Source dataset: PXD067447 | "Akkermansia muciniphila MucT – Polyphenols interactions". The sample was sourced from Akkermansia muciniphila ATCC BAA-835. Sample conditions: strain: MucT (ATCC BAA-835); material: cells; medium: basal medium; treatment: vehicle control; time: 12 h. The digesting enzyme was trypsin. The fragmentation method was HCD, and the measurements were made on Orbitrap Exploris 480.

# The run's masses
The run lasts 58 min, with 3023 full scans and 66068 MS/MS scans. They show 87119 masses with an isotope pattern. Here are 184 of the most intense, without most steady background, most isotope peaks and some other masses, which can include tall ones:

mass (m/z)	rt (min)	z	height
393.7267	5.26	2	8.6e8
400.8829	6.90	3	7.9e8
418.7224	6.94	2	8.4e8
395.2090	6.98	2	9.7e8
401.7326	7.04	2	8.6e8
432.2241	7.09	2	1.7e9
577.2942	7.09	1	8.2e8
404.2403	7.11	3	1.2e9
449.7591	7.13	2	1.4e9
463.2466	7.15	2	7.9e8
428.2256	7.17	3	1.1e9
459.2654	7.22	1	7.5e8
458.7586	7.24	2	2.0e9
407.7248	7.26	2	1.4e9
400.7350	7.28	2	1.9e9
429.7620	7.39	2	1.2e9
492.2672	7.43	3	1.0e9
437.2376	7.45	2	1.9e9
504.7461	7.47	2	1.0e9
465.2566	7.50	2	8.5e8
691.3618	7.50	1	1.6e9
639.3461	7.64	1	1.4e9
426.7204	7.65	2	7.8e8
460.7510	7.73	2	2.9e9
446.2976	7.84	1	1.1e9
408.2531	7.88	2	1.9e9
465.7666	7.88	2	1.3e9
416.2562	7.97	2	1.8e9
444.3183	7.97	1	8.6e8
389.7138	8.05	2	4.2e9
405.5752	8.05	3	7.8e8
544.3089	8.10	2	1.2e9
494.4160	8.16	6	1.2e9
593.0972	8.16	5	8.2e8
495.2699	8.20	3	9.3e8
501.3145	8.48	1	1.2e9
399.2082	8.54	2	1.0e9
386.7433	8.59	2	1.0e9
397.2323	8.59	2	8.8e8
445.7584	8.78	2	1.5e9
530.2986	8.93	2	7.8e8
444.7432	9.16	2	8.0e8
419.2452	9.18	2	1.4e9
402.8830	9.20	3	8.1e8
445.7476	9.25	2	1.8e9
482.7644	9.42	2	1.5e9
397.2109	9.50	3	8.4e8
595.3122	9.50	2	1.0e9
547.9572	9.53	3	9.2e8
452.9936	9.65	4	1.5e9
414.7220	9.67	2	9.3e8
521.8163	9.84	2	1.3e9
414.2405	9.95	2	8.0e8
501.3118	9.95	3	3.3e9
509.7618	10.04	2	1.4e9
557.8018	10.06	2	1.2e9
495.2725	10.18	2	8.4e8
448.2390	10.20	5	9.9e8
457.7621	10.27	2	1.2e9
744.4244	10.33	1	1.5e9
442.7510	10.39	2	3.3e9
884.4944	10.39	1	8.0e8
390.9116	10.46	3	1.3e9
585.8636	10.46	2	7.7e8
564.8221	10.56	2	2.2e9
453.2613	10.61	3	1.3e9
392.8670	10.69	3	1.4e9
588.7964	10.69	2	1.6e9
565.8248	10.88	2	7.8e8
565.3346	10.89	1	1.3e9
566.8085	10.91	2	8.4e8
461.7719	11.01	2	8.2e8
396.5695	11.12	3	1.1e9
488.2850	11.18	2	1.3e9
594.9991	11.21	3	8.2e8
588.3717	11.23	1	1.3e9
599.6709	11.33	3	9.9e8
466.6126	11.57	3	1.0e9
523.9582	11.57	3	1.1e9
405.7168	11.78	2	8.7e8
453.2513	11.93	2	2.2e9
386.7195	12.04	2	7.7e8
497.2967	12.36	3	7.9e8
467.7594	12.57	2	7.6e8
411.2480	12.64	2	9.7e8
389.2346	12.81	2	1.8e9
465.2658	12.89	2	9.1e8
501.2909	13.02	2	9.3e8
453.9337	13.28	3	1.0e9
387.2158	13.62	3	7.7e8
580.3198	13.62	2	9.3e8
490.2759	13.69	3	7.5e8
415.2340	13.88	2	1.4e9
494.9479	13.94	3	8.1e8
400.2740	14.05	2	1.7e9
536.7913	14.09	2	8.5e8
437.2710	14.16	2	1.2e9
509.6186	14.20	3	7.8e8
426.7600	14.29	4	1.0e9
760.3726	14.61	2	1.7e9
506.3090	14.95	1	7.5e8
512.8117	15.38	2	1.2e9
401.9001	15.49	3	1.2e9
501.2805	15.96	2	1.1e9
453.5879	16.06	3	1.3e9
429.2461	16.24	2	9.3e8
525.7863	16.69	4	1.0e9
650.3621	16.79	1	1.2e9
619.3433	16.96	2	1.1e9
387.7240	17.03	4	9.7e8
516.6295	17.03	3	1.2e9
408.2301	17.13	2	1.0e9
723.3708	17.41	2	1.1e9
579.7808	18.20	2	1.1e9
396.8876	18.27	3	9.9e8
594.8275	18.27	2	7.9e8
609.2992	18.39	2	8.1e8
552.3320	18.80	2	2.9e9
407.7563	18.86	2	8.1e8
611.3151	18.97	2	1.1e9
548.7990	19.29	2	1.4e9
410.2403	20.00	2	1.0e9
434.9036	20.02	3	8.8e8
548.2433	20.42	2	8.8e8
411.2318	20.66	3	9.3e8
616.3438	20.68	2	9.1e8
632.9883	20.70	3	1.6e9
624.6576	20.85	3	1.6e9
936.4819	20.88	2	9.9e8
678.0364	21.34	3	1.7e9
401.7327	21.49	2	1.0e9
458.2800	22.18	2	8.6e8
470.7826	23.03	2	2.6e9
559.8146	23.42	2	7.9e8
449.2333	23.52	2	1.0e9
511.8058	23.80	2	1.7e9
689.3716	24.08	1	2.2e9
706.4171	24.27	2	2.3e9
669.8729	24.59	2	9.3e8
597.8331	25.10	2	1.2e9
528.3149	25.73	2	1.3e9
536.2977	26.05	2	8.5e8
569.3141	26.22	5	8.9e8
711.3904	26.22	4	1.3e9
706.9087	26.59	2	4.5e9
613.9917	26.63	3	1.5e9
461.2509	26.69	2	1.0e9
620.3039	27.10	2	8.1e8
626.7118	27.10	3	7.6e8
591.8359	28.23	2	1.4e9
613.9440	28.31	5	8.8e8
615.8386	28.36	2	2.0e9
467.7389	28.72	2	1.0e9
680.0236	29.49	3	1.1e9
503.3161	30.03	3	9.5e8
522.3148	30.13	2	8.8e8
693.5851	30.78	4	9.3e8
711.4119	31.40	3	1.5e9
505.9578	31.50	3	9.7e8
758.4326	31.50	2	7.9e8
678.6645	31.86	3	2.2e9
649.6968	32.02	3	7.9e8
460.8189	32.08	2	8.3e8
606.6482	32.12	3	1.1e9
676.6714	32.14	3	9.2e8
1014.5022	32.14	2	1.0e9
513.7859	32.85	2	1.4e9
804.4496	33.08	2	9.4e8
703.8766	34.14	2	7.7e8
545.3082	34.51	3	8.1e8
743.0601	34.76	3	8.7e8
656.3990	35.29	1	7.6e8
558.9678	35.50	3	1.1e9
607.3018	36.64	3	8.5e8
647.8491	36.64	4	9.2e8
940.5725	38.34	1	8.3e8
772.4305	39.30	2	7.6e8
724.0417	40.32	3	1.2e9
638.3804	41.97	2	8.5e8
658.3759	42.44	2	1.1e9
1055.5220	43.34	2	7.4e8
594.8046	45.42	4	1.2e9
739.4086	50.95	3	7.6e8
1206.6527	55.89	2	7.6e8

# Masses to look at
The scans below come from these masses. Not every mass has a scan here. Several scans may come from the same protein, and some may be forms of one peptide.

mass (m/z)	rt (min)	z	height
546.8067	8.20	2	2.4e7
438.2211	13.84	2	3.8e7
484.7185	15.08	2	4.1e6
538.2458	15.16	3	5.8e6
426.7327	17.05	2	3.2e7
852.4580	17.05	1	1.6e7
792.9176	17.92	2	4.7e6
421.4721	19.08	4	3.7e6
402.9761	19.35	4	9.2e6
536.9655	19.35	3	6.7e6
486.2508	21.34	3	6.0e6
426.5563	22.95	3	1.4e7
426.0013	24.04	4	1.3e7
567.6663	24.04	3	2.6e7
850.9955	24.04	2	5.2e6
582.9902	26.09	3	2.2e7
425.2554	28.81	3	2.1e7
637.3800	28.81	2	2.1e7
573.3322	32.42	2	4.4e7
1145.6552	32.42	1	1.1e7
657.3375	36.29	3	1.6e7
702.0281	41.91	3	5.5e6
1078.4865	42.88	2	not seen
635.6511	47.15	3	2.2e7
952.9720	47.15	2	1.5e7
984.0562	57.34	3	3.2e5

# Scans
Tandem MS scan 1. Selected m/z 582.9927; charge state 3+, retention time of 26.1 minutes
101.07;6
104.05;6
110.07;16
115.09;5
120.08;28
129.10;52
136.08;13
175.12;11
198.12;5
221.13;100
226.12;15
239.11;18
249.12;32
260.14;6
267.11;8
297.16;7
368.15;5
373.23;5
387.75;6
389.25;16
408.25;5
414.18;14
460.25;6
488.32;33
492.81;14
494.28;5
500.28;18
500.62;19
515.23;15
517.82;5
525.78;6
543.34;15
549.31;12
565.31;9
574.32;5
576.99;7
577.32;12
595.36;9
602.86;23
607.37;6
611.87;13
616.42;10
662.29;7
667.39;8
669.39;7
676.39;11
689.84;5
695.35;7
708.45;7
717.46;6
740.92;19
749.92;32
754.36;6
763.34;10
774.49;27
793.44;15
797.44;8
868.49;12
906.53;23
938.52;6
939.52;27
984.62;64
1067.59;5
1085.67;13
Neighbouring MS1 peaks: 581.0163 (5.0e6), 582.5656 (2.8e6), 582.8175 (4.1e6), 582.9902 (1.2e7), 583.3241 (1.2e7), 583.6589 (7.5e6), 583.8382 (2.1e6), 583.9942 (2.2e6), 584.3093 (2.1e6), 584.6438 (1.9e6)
Annotated peaks: 110.07 = H immonium, 120.08 = F immonium, 175.12 = y1, 221.13 = a2, 239.11 = int(HT), 249.12 = b2, 267.11 = int(EH), 387.75 = y7++, 389.25 = y3, 414.18 = int(FEH), 488.32 = y4, 492.81 = y9++, 500.28 = y13+++, 500.62 = y13+++ M+1, 515.23 = int(FEHT), 543.34 = y10++, 549.31 = y14+++, 576.99 = precursor-H2O+++, 577.32 = precursor-NH3+++, 602.86 = y11-H2O++, 611.87 = y11++, 616.42 = y5, 662.29 = b5, 667.39 = y12-H2O++, 676.39 = y12++, 717.46 = y6, 740.92 = y13-H2O++, 749.92 = y13++, 763.34 = b6, 774.49 = y7, 984.62 = y9, 1085.67 = y10
Call: TFFEHTPIGTKVTIR (prob. 0.50); else TFFEHTPLGTKVTIR (prob. 0.50)

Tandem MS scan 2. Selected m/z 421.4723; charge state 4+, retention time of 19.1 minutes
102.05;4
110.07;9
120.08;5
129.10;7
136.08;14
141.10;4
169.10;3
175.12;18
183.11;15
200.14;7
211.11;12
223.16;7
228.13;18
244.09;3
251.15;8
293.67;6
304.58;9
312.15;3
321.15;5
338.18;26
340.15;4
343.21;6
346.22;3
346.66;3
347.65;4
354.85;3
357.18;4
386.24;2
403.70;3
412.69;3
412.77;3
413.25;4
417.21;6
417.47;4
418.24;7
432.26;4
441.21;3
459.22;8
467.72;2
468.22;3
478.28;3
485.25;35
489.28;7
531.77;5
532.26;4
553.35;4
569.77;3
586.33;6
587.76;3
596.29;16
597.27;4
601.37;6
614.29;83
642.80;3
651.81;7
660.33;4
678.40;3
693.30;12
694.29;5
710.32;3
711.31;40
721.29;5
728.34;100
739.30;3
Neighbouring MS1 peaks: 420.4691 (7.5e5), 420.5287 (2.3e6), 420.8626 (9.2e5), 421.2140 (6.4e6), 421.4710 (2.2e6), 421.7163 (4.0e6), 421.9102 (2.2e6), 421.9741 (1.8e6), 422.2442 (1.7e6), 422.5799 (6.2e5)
Annotated peaks: 102.05 = E immonium, 110.07 = H immonium, 129.10 = y1-H2O, 223.16 = a2, 251.15 = b2, 346.22 = b3-H2O, 354.85 = y8+++, 417.21 = precursor-NH3++++, 417.47 = precursor-NH3++++ M+1, 432.26 = y3, 531.77 = y8++, 569.77 = b9++, 596.29 = y9++, 651.81 = y10-NH3++, 660.33 = y10++
Call: HILQECREELERK (prob. 0.90)
Further peaks fit a co-eluting peptide: GLHVALSPAATAR (3+, m/z 421.91): 175.12 = y1, 418.24 = y4, 478.28 = b5, 489.28 = y5, 586.33 = y6

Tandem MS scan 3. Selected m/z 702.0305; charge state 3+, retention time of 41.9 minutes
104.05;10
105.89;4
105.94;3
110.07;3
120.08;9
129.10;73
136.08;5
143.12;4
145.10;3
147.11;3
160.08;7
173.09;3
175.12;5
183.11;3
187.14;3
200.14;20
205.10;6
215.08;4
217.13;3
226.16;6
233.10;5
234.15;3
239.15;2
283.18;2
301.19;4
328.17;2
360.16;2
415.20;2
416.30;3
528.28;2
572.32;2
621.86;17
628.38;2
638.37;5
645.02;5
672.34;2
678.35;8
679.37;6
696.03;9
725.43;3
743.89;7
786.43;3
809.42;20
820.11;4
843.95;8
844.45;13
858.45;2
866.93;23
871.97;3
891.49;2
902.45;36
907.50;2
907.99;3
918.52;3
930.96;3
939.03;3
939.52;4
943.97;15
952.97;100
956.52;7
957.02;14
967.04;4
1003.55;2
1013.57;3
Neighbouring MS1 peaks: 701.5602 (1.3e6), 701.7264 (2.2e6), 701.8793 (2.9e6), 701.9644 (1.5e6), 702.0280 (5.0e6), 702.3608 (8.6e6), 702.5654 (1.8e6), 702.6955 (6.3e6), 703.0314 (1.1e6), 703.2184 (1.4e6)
Annotated peaks: 104.05 = M immonium, 145.10 = int(TA-CO), 173.09 = int(TA), 175.12 = y1, 183.11 = b2-NH3, 200.14 = b2, 283.18 = b3-H2O, 301.19 = b3, 572.32 = y9++, 621.86 = y10++, 678.35 = y17+++, 679.37 = y11++, 696.03 = precursor-H2O+++, 743.89 = y12++, 809.42 = y13++, 866.93 = y14++, 902.45 = y15++, 943.97 = y16-H2O++, 952.97 = y16++
Call: AKTADMEDVMQRVINNLR (prob. 0.99)

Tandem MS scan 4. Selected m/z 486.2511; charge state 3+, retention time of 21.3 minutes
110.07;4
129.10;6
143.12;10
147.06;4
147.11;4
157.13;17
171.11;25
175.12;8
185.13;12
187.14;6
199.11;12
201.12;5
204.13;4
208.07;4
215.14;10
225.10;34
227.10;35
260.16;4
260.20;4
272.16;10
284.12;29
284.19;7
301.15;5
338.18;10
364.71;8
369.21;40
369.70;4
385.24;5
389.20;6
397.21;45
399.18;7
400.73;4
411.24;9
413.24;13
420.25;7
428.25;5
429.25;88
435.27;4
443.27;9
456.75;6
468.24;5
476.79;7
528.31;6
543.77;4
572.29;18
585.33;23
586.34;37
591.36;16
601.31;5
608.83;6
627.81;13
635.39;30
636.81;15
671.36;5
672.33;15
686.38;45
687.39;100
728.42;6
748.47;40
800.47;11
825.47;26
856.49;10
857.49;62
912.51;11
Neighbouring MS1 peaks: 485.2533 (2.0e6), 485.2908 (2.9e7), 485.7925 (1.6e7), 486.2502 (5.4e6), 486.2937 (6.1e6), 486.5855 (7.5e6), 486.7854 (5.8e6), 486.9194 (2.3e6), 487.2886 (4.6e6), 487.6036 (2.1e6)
Annotated peaks: 110.07 = H immonium, 157.13 = a2, 175.12 = y1, 185.13 = b2, 364.71 = y6++, 413.24 = y7++, 435.27 = y3, 456.75 = y8++, 543.77 = y9++, 572.29 = y10++, 591.36 = y5, 627.81 = y11-H2O++, 636.81 = y11++, 672.33 = y12++, 728.42 = y6, 825.47 = y7, 912.51 = y8
Call: LAEGC[Propionamide]SPHGVIFR (prob. 0.90)

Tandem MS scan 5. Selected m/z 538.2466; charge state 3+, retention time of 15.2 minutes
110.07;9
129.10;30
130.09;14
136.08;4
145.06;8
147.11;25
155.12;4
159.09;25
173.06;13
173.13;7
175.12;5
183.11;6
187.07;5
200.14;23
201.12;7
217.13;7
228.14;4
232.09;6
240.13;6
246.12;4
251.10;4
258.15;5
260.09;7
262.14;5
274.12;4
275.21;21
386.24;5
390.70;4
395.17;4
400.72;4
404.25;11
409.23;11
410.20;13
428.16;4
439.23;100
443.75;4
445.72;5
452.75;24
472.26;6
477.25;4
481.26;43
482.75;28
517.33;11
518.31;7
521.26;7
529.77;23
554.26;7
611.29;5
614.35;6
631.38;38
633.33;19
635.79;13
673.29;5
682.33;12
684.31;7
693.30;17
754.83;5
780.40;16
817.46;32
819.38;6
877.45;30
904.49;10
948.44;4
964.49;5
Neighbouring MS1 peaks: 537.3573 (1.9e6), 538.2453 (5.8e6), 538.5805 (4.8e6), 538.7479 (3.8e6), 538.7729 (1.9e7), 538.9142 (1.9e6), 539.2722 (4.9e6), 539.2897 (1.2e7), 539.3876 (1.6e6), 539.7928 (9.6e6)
Annotated peaks: 129.10 = y1-H2O, 130.09 = y1-NH3, 136.08 = Y immonium, 147.11 = y1, 200.14 = a2, 228.14 = b2, 258.15 = y2-NH3, 477.25 = y4, 554.26 = y9++, 635.79 = y10++, 673.29 = b6-H2O, 693.30 = y11++
Call: NLDYGQC[Propionamide]RDMAQK (prob. 0.35)

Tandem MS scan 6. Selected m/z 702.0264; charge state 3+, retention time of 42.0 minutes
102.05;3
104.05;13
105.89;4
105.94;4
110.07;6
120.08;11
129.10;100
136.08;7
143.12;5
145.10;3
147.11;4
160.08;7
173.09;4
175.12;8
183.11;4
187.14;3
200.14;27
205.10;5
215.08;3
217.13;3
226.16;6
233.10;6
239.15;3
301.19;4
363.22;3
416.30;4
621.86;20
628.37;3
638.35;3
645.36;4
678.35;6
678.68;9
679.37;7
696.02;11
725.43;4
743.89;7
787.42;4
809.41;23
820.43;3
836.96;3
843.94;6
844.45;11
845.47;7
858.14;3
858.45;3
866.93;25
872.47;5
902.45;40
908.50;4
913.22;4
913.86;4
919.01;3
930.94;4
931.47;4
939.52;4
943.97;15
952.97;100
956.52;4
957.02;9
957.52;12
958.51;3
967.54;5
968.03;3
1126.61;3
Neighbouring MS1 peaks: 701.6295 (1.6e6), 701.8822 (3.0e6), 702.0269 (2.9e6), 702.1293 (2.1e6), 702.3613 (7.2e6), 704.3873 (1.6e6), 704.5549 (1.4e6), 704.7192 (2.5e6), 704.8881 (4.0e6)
The same precursor as scan 3 and at about the same time. Recurring here: that scan's y10++, y11++, y12++, y13++, y14++, y15++, y16++ and y17+++.
Annotated peaks: 102.05 = E immonium, 104.05 = M immonium, 145.10 = int(TA-CO), 173.09 = int(TA), 175.12 = y1, 183.11 = b2-NH3, 200.14 = b2, 301.19 = b3, 621.86 = y10++, 678.35 = y17+++, 678.68 = y17+++ M+1, 679.37 = y11++, 696.02 = precursor-H2O+++, 743.89 = y12++, 809.41 = y13++, 866.93 = y14++, 902.45 = y15++, 943.97 = y16-H2O++, 952.97 = y16++, 1126.61 = y9-NH3
Call: AKTADMEDVMQRVINNLR (prob. 0.90)

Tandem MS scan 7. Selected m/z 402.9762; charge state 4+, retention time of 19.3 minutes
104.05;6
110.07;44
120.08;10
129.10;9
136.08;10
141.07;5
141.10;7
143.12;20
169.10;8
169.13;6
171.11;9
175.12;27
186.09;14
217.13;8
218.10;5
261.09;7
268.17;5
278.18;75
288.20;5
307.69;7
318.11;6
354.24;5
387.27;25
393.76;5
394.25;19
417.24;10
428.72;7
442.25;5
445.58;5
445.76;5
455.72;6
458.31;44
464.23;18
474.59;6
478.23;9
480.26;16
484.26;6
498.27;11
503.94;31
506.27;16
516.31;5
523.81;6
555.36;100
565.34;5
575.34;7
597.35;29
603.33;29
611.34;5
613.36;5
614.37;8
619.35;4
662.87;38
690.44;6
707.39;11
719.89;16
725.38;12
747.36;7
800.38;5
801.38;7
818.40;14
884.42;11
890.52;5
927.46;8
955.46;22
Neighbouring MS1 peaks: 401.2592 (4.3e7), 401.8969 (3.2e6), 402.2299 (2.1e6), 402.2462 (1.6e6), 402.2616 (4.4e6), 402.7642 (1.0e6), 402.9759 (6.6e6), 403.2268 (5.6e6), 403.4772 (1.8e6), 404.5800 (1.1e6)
Annotated peaks: 104.05 = M immonium, 110.07 = H immonium, 120.08 = F immonium, 141.10 = int(PA-CO), 143.12 = a2, 169.10 = int(PA), 171.11 = b2, 175.12 = y1, 186.09 = int(AN), 268.17 = int(PAV), 278.18 = y5++, 288.20 = y2, 387.27 = y3, 442.25 = y11+++, 445.76 = y8++, 458.31 = y4, 480.26 = y12+++, 503.94 = y13+++, 523.81 = y9++, 555.36 = y5, 597.35 = y10++, 603.33 = int(PTHPAV), 662.87 = y11++, 719.89 = y12++, 890.52 = y8
Call: VANMFRPTHPAVIR (prob. 0.99)

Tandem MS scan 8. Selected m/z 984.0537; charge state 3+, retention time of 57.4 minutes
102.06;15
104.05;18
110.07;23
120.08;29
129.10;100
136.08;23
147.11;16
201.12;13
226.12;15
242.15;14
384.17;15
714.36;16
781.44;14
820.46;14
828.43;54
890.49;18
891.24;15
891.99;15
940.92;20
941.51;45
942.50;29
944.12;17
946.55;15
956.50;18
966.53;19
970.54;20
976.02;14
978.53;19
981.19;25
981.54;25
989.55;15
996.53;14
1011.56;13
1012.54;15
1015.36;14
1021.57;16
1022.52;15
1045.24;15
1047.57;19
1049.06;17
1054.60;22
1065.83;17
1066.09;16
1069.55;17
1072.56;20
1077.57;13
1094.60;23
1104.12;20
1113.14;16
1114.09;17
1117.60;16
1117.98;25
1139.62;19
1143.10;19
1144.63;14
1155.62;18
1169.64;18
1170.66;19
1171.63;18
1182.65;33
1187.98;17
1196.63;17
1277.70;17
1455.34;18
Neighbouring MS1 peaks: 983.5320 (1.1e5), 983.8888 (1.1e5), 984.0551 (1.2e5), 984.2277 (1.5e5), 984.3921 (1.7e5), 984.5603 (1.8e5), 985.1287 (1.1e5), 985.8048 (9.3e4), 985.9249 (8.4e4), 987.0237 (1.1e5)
Annotated peaks: none
Call: no peptide assigned

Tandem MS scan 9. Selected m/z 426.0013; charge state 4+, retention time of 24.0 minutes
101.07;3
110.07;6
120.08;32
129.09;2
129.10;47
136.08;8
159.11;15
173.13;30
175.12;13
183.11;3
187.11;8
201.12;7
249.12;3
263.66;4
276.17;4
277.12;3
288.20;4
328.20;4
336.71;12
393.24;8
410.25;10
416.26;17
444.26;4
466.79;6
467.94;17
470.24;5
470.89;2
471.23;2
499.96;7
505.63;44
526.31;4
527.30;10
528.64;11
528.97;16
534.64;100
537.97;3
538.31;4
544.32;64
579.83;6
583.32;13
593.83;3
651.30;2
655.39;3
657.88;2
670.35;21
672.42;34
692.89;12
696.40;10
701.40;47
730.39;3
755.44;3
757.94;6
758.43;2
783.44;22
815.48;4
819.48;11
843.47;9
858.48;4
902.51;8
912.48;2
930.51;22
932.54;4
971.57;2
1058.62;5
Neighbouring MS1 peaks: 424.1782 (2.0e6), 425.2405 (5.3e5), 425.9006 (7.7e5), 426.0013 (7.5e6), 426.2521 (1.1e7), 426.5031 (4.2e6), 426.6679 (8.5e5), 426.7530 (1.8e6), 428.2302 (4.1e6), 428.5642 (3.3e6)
Annotated peaks: 101.07 = Q immonium, 120.08 = F immonium, 159.11 = a2, 173.13 = int(SL-CO), 175.12 = y1, 183.11 = int(SL-H2O), 187.11 = b2, 201.12 = int(SL), 276.17 = int(FK), 288.20 = y2, 328.20 = y5-NH3++, 336.71 = y5++, 410.25 = y6++, 416.26 = y3, 444.26 = int(SLSR), 466.79 = y7++, 467.94 = y11+++, 470.24 = int(SRPE), 505.63 = y12+++, 526.31 = y4-H2O, 527.30 = y4-NH3, 534.64 = y13+++, 544.32 = y4, 579.83 = y9++, 655.39 = y5-NH3, 672.42 = y5, 692.89 = y11-NH3++, 701.40 = y11++, 757.94 = y12++, 819.48 = y6
Call: VSLSRPELFKQQLR (prob. 0.99)

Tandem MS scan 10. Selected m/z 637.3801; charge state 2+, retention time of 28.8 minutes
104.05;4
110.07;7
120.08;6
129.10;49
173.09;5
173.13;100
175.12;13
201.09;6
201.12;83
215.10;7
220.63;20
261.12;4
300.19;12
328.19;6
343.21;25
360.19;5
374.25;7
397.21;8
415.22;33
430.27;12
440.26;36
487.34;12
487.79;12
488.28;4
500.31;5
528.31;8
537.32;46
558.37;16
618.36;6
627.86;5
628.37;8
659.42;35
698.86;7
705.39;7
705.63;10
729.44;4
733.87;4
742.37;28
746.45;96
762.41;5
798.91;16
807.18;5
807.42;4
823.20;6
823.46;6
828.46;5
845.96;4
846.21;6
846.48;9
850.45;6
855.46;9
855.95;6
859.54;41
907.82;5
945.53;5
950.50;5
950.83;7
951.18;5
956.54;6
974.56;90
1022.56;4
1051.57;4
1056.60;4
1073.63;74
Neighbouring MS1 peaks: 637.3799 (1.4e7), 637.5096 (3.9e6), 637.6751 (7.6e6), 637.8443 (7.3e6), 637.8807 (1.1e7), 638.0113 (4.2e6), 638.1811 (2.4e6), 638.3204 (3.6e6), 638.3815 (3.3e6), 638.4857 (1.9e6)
Annotated peaks: 129.10 = y1-H2O, 173.09 = int(TA), 173.13 = a2, 201.12 = b2, 215.10 = int(VD), 300.19 = b3, 328.19 = int(IVD), 374.25 = y3, 397.21 = b4-H2O, 415.22 = b4, 430.27 = y8++, 487.34 = y4, 487.79 = y9++, 537.32 = y10++, 558.37 = y5, 628.37 = precursor-H2O++, 659.42 = y6, 746.45 = y7, 859.54 = y8, 974.56 = y9, 1056.60 = y10-NH3, 1073.63 = y10
Call: SIVDLSTALARK (prob. 0.99)

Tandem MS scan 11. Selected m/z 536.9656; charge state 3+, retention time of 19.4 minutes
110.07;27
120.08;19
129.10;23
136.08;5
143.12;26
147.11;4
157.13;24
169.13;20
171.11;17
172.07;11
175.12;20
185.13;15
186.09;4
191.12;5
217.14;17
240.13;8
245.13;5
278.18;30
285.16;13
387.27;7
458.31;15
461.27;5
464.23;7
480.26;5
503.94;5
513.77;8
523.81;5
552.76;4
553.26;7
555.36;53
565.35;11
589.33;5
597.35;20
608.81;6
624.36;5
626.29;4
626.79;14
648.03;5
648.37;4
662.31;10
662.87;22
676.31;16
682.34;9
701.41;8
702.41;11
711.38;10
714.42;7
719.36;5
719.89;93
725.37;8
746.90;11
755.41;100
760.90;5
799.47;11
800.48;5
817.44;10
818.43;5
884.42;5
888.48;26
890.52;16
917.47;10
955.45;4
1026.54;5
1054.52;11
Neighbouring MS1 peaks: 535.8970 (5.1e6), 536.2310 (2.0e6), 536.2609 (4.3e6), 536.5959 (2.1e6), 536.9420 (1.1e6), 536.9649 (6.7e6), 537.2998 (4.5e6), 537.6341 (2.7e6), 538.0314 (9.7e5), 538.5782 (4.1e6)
Same neutral mass as scan 7, in a different charge state and at about the same time. The peaks in common include scan 7's y5++, y8, y9++, y10++, y11++, y12++, y12+++ and y13+++.
Annotated peaks: 110.07 = H immonium, 120.08 = F immonium, 143.12 = a2, 171.11 = b2, 175.12 = y1, 186.09 = int(AN), 278.18 = y5++, 285.16 = b3, 387.27 = y3, 458.31 = y4, 480.26 = y12+++, 503.94 = y13+++, 523.81 = y9++, 555.36 = y5, 597.35 = y10++, 662.87 = y11++, 711.38 = y12-NH3++, 719.36 = b6, 719.89 = y12++, 746.90 = y13-NH3++, 755.41 = y13++, 890.52 = y8, 917.47 = b8, 1026.54 = a9, 1054.52 = b9
Call: VANMFRPTHPAVIR (prob. 0.99)

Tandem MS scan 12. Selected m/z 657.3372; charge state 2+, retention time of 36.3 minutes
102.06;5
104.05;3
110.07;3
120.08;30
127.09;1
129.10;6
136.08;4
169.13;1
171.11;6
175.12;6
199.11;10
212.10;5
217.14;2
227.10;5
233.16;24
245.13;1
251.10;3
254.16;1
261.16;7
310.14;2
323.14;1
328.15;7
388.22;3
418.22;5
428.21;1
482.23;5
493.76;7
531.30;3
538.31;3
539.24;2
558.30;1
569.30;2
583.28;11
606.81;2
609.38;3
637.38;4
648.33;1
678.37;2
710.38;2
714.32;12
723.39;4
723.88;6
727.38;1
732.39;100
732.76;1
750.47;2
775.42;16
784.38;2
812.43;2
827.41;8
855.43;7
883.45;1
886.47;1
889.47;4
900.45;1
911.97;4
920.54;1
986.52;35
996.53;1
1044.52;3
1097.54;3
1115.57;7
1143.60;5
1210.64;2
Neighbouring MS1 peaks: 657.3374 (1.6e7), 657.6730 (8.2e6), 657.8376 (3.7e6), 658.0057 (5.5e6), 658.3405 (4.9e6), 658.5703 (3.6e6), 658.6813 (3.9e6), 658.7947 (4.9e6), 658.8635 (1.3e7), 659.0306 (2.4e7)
Annotated peaks: 102.06 = E immonium, 120.08 = F immonium, 171.11 = a2, 175.12 = y1, 199.11 = b2, 310.14 = b3-H2O, 328.15 = b3, 388.22 = y6++, 418.22 = y3, 493.76 = y8++, 531.30 = y4, 569.30 = int(PNPFL), 606.81 = y10++, 648.33 = precursor-H2O++, 678.37 = y5, 775.42 = y6, 889.47 = y7, 986.52 = y8, 1115.57 = y9
Call: TPEPNPFLGWR (prob. 0.99)
Further peaks fit a co-eluting peptide: FLMDPRLNGVIMTGSYR (3+, m/z 657.34): 261.16 = b2, 482.23 = y4, 583.28 = y5, 714.32 = y6, 827.41 = y7, 1044.52 = b9, 1097.54 = y10, 1143.60 = b10

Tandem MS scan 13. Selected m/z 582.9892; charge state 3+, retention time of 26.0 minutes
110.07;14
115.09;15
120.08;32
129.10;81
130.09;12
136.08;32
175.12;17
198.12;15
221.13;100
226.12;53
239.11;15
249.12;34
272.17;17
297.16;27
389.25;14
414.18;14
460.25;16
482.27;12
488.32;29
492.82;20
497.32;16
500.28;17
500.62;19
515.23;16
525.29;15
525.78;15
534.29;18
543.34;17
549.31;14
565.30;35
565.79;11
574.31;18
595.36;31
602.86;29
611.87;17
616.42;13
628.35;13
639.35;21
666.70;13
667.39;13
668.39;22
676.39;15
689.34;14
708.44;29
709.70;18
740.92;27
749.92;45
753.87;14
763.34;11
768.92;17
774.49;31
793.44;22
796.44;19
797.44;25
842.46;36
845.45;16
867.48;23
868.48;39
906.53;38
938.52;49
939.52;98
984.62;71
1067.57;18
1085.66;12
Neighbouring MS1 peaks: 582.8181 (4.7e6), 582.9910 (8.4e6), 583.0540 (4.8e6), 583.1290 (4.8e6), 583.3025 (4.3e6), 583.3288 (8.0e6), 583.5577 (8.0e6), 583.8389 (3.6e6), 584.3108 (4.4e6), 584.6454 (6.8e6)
Annotated peaks: 110.07 = H immonium, 120.08 = F immonium, 175.12 = y1, 221.13 = a2, 249.12 = b2, 389.25 = y3, 414.18 = int(FEH), 488.32 = y4, 492.82 = y9++, 500.28 = y13+++, 500.62 = y13+++ M+1, 515.23 = int(FEHT), 543.34 = y10++, 549.31 = y14+++, 602.86 = y11-H2O++, 611.87 = y11++, 616.42 = y5, 667.39 = y12-H2O++, 676.39 = y12++, 740.92 = y13-H2O++, 749.92 = y13++, 763.34 = b6, 774.49 = y7, 984.62 = y9, 1085.66 = y10
Call: TFFEHTPIGTKVTIR (prob. 0.50); else TFFEHTPLGTKVTIR (prob. 0.50)
Further peaks fit a co-eluting peptide: PRDIIILECTEAKAEGKPTSR (4+, m/z 582.57): 460.25 = y4, 482.27 = b4, 595.36 = b5, 708.44 = b6, 845.45 = y8

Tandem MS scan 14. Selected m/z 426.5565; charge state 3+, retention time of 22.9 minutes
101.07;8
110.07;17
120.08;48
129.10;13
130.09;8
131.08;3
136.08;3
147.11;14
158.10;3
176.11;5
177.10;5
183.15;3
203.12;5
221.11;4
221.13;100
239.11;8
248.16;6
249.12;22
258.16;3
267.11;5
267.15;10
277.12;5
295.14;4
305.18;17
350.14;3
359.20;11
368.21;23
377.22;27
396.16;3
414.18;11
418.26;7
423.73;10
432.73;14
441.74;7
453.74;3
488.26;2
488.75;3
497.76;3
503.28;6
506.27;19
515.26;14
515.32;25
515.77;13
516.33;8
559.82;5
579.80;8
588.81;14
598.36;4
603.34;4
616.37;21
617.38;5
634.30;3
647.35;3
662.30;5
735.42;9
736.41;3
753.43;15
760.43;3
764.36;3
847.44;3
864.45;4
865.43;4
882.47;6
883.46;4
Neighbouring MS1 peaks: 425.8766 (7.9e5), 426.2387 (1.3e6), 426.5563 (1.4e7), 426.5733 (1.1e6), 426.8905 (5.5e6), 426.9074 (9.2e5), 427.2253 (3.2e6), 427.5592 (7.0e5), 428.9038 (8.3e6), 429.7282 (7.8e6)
Annotated peaks: 110.07 = H immonium, 120.08 = F immonium, 129.10 = y1-H2O, 130.09 = y1-NH3, 147.11 = y1, 221.13 = a2, 239.11 = int(HT), 248.16 = y2, 249.12 = b2, 258.16 = y5++, 267.11 = int(EH), 267.15 = int(FF-CO), 277.12 = int(FE), 295.14 = int(FF), 305.18 = y3, 368.21 = y7-H2O++, 377.22 = y7++, 414.18 = int(FEH), 418.26 = y4, 432.73 = y8-H2O++, 441.74 = y8++, 506.27 = y9-H2O++, 515.32 = y5, 579.80 = y10-H2O++, 588.81 = y10++, 598.36 = y6-H2O, 616.37 = y6, 634.30 = a5, 662.30 = b5, 735.42 = y7-H2O, 753.43 = y7, 864.45 = y8-H2O, 865.43 = y8-NH3, 882.47 = y8
Call: TFFEHTPIGTK (prob. 0.50); else TFFEHTPLGTK (prob. 0.50)

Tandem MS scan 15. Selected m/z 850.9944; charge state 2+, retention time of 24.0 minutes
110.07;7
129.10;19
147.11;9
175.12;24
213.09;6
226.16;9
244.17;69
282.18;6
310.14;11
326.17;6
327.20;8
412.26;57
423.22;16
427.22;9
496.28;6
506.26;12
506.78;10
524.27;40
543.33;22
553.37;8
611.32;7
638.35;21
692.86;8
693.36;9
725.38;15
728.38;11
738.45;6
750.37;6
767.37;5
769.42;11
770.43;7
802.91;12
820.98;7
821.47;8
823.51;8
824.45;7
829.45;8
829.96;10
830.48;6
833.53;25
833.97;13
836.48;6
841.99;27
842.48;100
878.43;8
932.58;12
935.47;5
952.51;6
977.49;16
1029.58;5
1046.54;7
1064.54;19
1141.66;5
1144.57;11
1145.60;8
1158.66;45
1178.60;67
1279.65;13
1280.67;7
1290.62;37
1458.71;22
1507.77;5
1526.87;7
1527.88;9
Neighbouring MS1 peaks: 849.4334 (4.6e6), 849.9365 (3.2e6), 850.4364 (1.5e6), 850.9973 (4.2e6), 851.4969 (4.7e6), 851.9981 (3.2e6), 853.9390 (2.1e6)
Annotated peaks: 175.12 = y1, 282.18 = b3-H2O, 506.78 = b9-NH3++, 543.33 = b5, 769.42 = b7, 841.99 = precursor-H2O++, 842.48 = precursor-NH3++, 932.58 = y7, 1029.58 = b9, 1141.66 = y9-NH3, 1158.66 = y9, 1526.87 = b13, 1527.88 = b13 M+1
Call: VSLSRPELFKQQLR (prob. 0.90)

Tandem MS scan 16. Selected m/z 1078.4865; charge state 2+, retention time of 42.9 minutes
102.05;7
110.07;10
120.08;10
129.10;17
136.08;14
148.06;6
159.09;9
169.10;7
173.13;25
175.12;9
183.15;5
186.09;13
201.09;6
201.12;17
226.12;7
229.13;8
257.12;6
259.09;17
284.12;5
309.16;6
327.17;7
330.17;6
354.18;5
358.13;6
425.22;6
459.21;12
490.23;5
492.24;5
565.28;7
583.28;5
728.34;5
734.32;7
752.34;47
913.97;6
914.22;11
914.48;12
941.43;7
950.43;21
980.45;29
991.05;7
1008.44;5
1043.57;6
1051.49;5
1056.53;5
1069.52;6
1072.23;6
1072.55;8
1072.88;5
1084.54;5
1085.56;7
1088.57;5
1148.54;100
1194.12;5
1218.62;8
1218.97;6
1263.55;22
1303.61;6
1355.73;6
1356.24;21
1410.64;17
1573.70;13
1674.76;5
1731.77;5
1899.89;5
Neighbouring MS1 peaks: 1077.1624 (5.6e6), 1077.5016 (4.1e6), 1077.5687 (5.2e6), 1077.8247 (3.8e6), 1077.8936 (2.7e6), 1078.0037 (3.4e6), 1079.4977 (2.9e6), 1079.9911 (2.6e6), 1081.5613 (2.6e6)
Annotated peaks: 120.08 = F immonium, 136.08 = Y immonium, 159.09 = W immonium, 169.10 = int(AP), 175.12 = y1, 186.09 = b3, 226.12 = int(GAP), 229.13 = a4, 257.12 = b4, 284.12 = int(DPA), 327.17 = int(PAGT), 354.18 = b5, 425.22 = b6, 490.23 = int(PAGTY), 492.24 = y3, 565.28 = b8-H2O, 583.28 = b8, 728.34 = b9-H2O, 941.43 = y16-H2O++, 950.43 = y16++, 980.45 = y7, 1008.44 = b11, 1051.49 = y8, 1148.54 = y9, 1263.55 = y10, 1410.64 = y11, 1573.70 = y12, 1674.76 = y13, 1731.77 = y14, 1899.89 = y16
Call: AGGAPAGTYFDPAPMPYWMR (prob. 0.90)

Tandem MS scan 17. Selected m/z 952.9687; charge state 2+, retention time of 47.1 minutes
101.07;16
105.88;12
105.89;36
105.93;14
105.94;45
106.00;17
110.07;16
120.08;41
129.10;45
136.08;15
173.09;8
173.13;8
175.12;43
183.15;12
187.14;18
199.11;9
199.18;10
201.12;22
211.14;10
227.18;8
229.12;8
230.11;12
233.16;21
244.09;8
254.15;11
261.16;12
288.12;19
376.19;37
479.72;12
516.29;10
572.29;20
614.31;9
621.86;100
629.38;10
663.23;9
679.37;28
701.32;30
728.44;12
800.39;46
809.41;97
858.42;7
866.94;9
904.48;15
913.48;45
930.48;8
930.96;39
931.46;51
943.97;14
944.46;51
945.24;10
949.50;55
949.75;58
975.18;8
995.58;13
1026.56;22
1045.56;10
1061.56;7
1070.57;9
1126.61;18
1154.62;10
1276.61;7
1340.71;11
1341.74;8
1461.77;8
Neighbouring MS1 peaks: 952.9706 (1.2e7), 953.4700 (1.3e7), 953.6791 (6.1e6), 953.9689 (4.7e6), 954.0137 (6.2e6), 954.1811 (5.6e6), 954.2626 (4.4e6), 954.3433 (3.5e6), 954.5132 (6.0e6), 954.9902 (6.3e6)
Relative to scan 6, the neutral mass is about 199.13 Da lighter. Shared peaks include scan 6's y1, y10++, y11++, y13++ and y14++.
Annotated peaks: 101.07 = Q immonium, 173.09 = b2, 175.12 = y1, 288.12 = b3, 516.29 = y4, 621.86 = y10++, 629.38 = y5, 663.23 = b6, 679.37 = y11++, 728.44 = y6, 809.41 = y13++, 858.42 = y14-NH3++, 866.94 = y14++, 943.97 = precursor-H2O++, 944.46 = precursor-NH3++, 995.58 = y8-NH3, 1126.61 = y9-NH3, 1340.71 = y11-NH3
Call: TADMEDVMQRVINNLR (prob. 0.99)

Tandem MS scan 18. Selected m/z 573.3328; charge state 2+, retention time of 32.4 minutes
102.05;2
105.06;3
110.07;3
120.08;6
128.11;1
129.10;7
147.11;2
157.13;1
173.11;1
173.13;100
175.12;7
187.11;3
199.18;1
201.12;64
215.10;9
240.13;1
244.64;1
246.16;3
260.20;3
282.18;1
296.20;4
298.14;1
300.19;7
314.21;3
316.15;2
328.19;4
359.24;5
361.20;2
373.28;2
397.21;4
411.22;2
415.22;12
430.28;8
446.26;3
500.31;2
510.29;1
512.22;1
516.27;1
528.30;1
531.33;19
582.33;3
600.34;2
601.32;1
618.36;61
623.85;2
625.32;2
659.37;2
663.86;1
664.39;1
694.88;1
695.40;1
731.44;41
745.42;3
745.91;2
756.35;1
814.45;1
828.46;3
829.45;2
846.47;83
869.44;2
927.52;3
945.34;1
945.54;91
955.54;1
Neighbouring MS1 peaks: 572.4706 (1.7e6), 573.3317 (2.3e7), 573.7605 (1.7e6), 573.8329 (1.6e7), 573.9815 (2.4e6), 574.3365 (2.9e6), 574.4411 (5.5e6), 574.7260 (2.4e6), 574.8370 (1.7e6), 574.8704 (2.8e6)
Relative to scan 10, the neutral mass is about 128.09 Da lighter. Shared peaks include scan 10's b2, b3 and b4. Shifted by that mass: that scan's y3 to 246.16 (y2 here), y4 to 359.24 (y3 here), y5 to 430.28 (y4 here), y6 to 531.33 (y5 here), y7 to 618.36 (y6 here).
Annotated peaks: 173.13 = a2, 175.12 = y1, 187.11 = int(VD-CO), 201.12 = b2, 215.10 = int(VD), 246.16 = y2, 282.18 = b3-H2O, 298.14 = int(DLS-H2O), 300.19 = b3, 316.15 = int(DLS), 328.19 = int(IVD), 359.24 = y3, 397.21 = b4-H2O, 415.22 = b4, 430.28 = y4, 510.29 = b5-H2O, 531.33 = y5, 600.34 = y6-H2O, 618.36 = y6, 731.44 = y7, 828.46 = y8-H2O, 846.47 = y8, 927.52 = y9-H2O, 945.54 = y9
Call: SIVDLSTALAR (prob. 0.99)

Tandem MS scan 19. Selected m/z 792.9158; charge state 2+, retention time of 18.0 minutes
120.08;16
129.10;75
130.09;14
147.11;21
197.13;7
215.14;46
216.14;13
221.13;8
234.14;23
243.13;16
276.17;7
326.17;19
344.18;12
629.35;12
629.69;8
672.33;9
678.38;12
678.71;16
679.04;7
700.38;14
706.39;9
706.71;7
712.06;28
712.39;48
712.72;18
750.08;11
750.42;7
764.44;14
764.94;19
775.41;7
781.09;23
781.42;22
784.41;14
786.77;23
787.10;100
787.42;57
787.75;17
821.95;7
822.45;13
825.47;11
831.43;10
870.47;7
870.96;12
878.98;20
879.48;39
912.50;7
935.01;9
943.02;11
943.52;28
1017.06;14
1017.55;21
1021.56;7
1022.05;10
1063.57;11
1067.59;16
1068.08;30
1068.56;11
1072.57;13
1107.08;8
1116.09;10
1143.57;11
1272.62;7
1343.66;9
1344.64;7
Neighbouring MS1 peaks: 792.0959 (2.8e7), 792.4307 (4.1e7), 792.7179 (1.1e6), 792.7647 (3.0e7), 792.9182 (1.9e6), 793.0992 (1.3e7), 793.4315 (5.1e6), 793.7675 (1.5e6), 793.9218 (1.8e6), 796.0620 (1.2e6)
Annotated peaks: 120.08 = F immonium, 672.33 = y12++, 784.41 = precursor-NH3++, 825.47 = y7, 912.50 = y8, 1143.57 = y10, 1272.62 = y11, 1343.66 = y12
Call: KLAEGC[Propionamide]SPHGVIFR (prob. 0.40)

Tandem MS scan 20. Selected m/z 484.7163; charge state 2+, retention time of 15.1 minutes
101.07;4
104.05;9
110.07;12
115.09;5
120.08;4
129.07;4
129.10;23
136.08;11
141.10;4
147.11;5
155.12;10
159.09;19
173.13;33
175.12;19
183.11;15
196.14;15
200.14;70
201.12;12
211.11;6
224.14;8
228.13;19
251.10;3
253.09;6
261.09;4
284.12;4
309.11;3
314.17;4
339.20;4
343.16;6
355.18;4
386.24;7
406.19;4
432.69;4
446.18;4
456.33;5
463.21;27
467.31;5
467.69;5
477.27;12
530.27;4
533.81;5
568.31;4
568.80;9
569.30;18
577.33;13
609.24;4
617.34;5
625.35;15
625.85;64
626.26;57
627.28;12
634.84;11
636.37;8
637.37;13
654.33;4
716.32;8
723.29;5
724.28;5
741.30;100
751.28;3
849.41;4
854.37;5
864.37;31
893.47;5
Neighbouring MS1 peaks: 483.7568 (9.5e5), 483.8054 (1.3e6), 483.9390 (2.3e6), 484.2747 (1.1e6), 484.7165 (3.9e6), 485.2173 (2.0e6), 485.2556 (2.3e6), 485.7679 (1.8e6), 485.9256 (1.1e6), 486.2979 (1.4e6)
Annotated peaks: 101.07 = Q immonium, 136.08 = Y immonium, 175.12 = y1, 200.14 = a2, 211.11 = b2-NH3, 228.13 = b2, 343.16 = b3, 406.19 = y3, 446.18 = y4-NH3, 463.21 = y4, 609.24 = y5-NH3, 723.29 = y6-H2O, 724.28 = y6-NH3, 741.30 = y6, 854.37 = y7
Call: NLDYGQCR (prob. 0.99)

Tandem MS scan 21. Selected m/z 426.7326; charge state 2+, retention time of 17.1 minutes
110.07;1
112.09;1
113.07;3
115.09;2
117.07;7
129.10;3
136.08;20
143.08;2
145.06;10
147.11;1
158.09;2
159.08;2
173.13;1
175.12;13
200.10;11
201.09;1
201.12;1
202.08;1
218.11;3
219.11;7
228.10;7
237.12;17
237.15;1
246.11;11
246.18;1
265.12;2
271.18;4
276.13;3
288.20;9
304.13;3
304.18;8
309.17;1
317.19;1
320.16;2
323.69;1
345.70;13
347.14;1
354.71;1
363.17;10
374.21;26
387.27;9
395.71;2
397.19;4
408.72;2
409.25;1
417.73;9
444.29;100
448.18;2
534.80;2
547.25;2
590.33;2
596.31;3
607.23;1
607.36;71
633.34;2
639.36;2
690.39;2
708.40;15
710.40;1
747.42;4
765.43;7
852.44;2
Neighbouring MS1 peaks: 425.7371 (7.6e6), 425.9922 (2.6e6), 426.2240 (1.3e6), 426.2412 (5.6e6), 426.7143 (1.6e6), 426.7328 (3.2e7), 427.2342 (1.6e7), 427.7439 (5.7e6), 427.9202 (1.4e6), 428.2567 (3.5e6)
Annotated peaks: 112.09 = R-NH3 immonium, 117.07 = a2, 136.08 = Y immonium, 145.06 = b2, 158.09 = y1-NH3, 159.08 = int(GT), 175.12 = y1, 218.11 = a3, 228.10 = b3-H2O, 237.12 = int(TY-CO), 246.11 = b3, 265.12 = int(TY), 271.18 = y2-NH3, 288.20 = y2, 304.18 = y5++, 320.16 = int(YGV), 345.70 = y6-H2O++, 354.71 = y6++, 374.21 = y7-H2O++, 387.27 = y3, 417.73 = precursor-H2O++, 444.29 = y4, 448.18 = b5-H2O, 547.25 = b6-H2O, 590.33 = y5-NH3, 607.36 = y5, 690.39 = y6-H2O, 708.40 = y6, 747.42 = y7-H2O, 765.43 = y7
Call: SGTYGVLR (prob. 0.99)

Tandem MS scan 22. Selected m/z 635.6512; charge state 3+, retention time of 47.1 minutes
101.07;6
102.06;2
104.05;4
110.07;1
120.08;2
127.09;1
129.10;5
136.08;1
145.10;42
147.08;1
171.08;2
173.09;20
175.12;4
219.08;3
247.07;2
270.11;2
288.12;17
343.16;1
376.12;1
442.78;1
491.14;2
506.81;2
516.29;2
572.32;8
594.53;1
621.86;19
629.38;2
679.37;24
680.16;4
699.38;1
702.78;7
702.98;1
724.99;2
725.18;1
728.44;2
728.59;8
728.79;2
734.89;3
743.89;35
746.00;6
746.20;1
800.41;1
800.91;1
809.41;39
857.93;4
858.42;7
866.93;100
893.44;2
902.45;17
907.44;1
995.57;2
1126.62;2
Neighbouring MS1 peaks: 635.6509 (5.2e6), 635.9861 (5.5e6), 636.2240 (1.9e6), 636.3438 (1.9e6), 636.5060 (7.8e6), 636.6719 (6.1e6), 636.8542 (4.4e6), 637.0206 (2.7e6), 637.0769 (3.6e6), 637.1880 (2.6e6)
The same neutral mass as scan 17, in a different charge state and at about the same time. The peaks in common include scan 17's b3, y1, y4, y6, y10++, y11++, y13++ and y14++.
Annotated peaks: 101.07 = Q immonium, 102.06 = E immonium, 104.05 = M immonium, 145.10 = a2, 173.09 = b2, 175.12 = y1, 219.08 = int(DM-CO), 247.07 = int(DM), 270.11 = b3-H2O, 288.12 = b3, 376.12 = int(DME), 442.78 = y7++, 491.14 = int(DMED), 506.81 = y8++, 516.29 = y4, 572.32 = y9++, 621.86 = y10++, 679.37 = y11++, 728.44 = y6, 734.89 = y12-H2O++, 743.89 = y12++, 800.41 = y13-H2O++, 800.91 = y13-H2O++ M+1, 809.41 = y13++, 857.93 = y14-H2O++, 858.42 = y14-NH3++, 866.93 = y14++, 893.44 = y15-H2O++, 902.45 = y15++, 995.57 = y8-NH3, 1126.62 = y9-NH3
Call: TADMEDVMQRVINNLR (prob. 0.99)

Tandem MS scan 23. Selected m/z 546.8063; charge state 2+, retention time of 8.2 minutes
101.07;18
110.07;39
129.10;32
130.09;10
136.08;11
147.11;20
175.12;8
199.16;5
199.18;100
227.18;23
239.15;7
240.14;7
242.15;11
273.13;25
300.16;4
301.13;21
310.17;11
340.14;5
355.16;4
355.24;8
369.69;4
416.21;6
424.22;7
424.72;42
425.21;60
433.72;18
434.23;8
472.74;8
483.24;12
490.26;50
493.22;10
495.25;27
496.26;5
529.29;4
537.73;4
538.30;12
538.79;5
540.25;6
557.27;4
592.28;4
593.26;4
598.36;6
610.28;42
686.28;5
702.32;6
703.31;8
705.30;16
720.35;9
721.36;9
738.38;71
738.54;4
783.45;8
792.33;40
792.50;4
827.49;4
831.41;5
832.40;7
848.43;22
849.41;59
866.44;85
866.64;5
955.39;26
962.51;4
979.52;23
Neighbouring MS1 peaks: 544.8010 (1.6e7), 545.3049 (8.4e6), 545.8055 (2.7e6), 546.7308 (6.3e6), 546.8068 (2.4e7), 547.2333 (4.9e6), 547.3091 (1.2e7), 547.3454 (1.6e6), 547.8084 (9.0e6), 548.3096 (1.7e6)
Annotated peaks: 101.07 = Q immonium, 129.10 = y1-H2O, 130.09 = y1-NH3, 136.08 = Y immonium, 147.11 = y1, 199.18 = a2, 227.18 = b2, 242.15 = int(IQ), 310.17 = y2, 355.24 = b3, 369.69 = y6++, 424.22 = y3, 424.72 = y7-H2O++, 425.21 = y7-NH3++, 433.72 = y7++, 490.26 = y8++, 495.25 = y4, 538.30 = precursor-NH3++, 592.28 = y5-H2O, 593.26 = y5-NH3, 598.36 = b5, 610.28 = y5, 721.36 = y6-NH3, 738.38 = y6, 783.45 = b7, 848.43 = y7-H2O, 849.41 = y7-NH3, 866.44 = y7, 962.51 = y8-NH3, 979.52 = y8
Call: IIQKDANYK (prob. 0.99)
Further peaks fit a co-eluting peptide: HYSPDTNCR (2+, m/z 546.73): 175.12 = y1, 301.13 = b2, 493.22 = y4, 705.30 = y6, 792.33 = y7, 955.39 = y8

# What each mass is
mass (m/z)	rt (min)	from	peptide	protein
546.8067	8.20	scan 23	IIQKDANYK	ErfK/YbiS/YcfS/YnhG family protein (B2UPP2)
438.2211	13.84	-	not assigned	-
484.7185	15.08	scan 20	NLDYGQCR	Phosphoenolpyruvate-protein phosphotransferase (B2UML8)
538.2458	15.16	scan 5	NLDYGQC[Propionamide]RDMAQK (only a guess)	Phosphoenolpyruvate-protein phosphotransferase (B2UML8), if the peptide is right
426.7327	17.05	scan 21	SGTYGVLR	ErfK/YbiS/YcfS/YnhG family protein (B2UPP2)
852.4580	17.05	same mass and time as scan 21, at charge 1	SGTYGVLR	ErfK/YbiS/YcfS/YnhG family protein (B2UPP2)
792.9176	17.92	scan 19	KLAEGC[Propionamide]SPHGVIFR (only a guess)	Phosphoenolpyruvate-protein phosphotransferase (B2UML8), if the peptide is right
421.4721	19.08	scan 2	HILQECREELERK	Phosphoenolpyruvate-protein phosphotransferase (B2UML8)
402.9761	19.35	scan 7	VANMFRPTHPAVIR	Phosphoenolpyruvate-protein phosphotransferase (B2UML8)
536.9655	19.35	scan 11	VANMFRPTHPAVIR	Phosphoenolpyruvate-protein phosphotransferase (B2UML8)
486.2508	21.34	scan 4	LAEGC[Propionamide]SPHGVIFR	Phosphoenolpyruvate-protein phosphotransferase (B2UML8)
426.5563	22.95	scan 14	TFFEHTPIGTK (I or L uncertain)	ErfK/YbiS/YcfS/YnhG family protein (B2UPP2)
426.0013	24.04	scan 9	VSLSRPELFKQQLR	Phosphoenolpyruvate-protein phosphotransferase (B2UML8)
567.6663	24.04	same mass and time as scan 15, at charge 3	VSLSRPELFKQQLR	Phosphoenolpyruvate-protein phosphotransferase (B2UML8)
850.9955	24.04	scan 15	VSLSRPELFKQQLR	Phosphoenolpyruvate-protein phosphotransferase (B2UML8)
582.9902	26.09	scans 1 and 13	TFFEHTPIGTKVTIR (I or L uncertain)	ErfK/YbiS/YcfS/YnhG family protein (B2UPP2)
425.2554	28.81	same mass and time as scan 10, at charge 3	SIVDLSTALARK	Phosphoenolpyruvate-protein phosphotransferase (B2UML8)
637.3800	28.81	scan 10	SIVDLSTALARK	Phosphoenolpyruvate-protein phosphotransferase (B2UML8)
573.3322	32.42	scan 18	SIVDLSTALAR	Phosphoenolpyruvate-protein phosphotransferase (B2UML8)
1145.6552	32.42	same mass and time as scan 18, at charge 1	SIVDLSTALAR	Phosphoenolpyruvate-protein phosphotransferase (B2UML8)
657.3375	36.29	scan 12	TPEPNPFLGWR	Phosphoenolpyruvate-protein phosphotransferase (B2UML8)
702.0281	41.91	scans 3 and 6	AKTADMEDVMQRVINNLR	Phosphoenolpyruvate-protein phosphotransferase (B2UML8)
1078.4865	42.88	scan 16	AGGAPAGTYFDPAPMPYWMR	ErfK/YbiS/YcfS/YnhG family protein (B2UPP2)
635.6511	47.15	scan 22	TADMEDVMQRVINNLR	Phosphoenolpyruvate-protein phosphotransferase (B2UML8)
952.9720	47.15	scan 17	TADMEDVMQRVINNLR	Phosphoenolpyruvate-protein phosphotransferase (B2UML8)
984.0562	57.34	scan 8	not assigned	-

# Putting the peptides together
- Scans 1, 13, 14, 16, 21 and 23: 5 peptides of ErfK/YbiS/YcfS/YnhG family protein (Amuc_2111, B2UPP2). These scans cover residues 119-135, 151-170 and 201-215 of its 215 residues.
- Scans 2, 3, 4, 6, 7, 9, 10, 11, 12, 15, 17, 18, 20 and 22: 10 peptides of Phosphoenolpyruvate-protein phosphotransferase (Amuc_1756, B2UML8). These scans cover residues 136-153, 333-345, 361-371, 375-388, 418-430, 484-497, 553-560 and 574-585 of its 592 residues. Scans 5 and 19 may belong here too.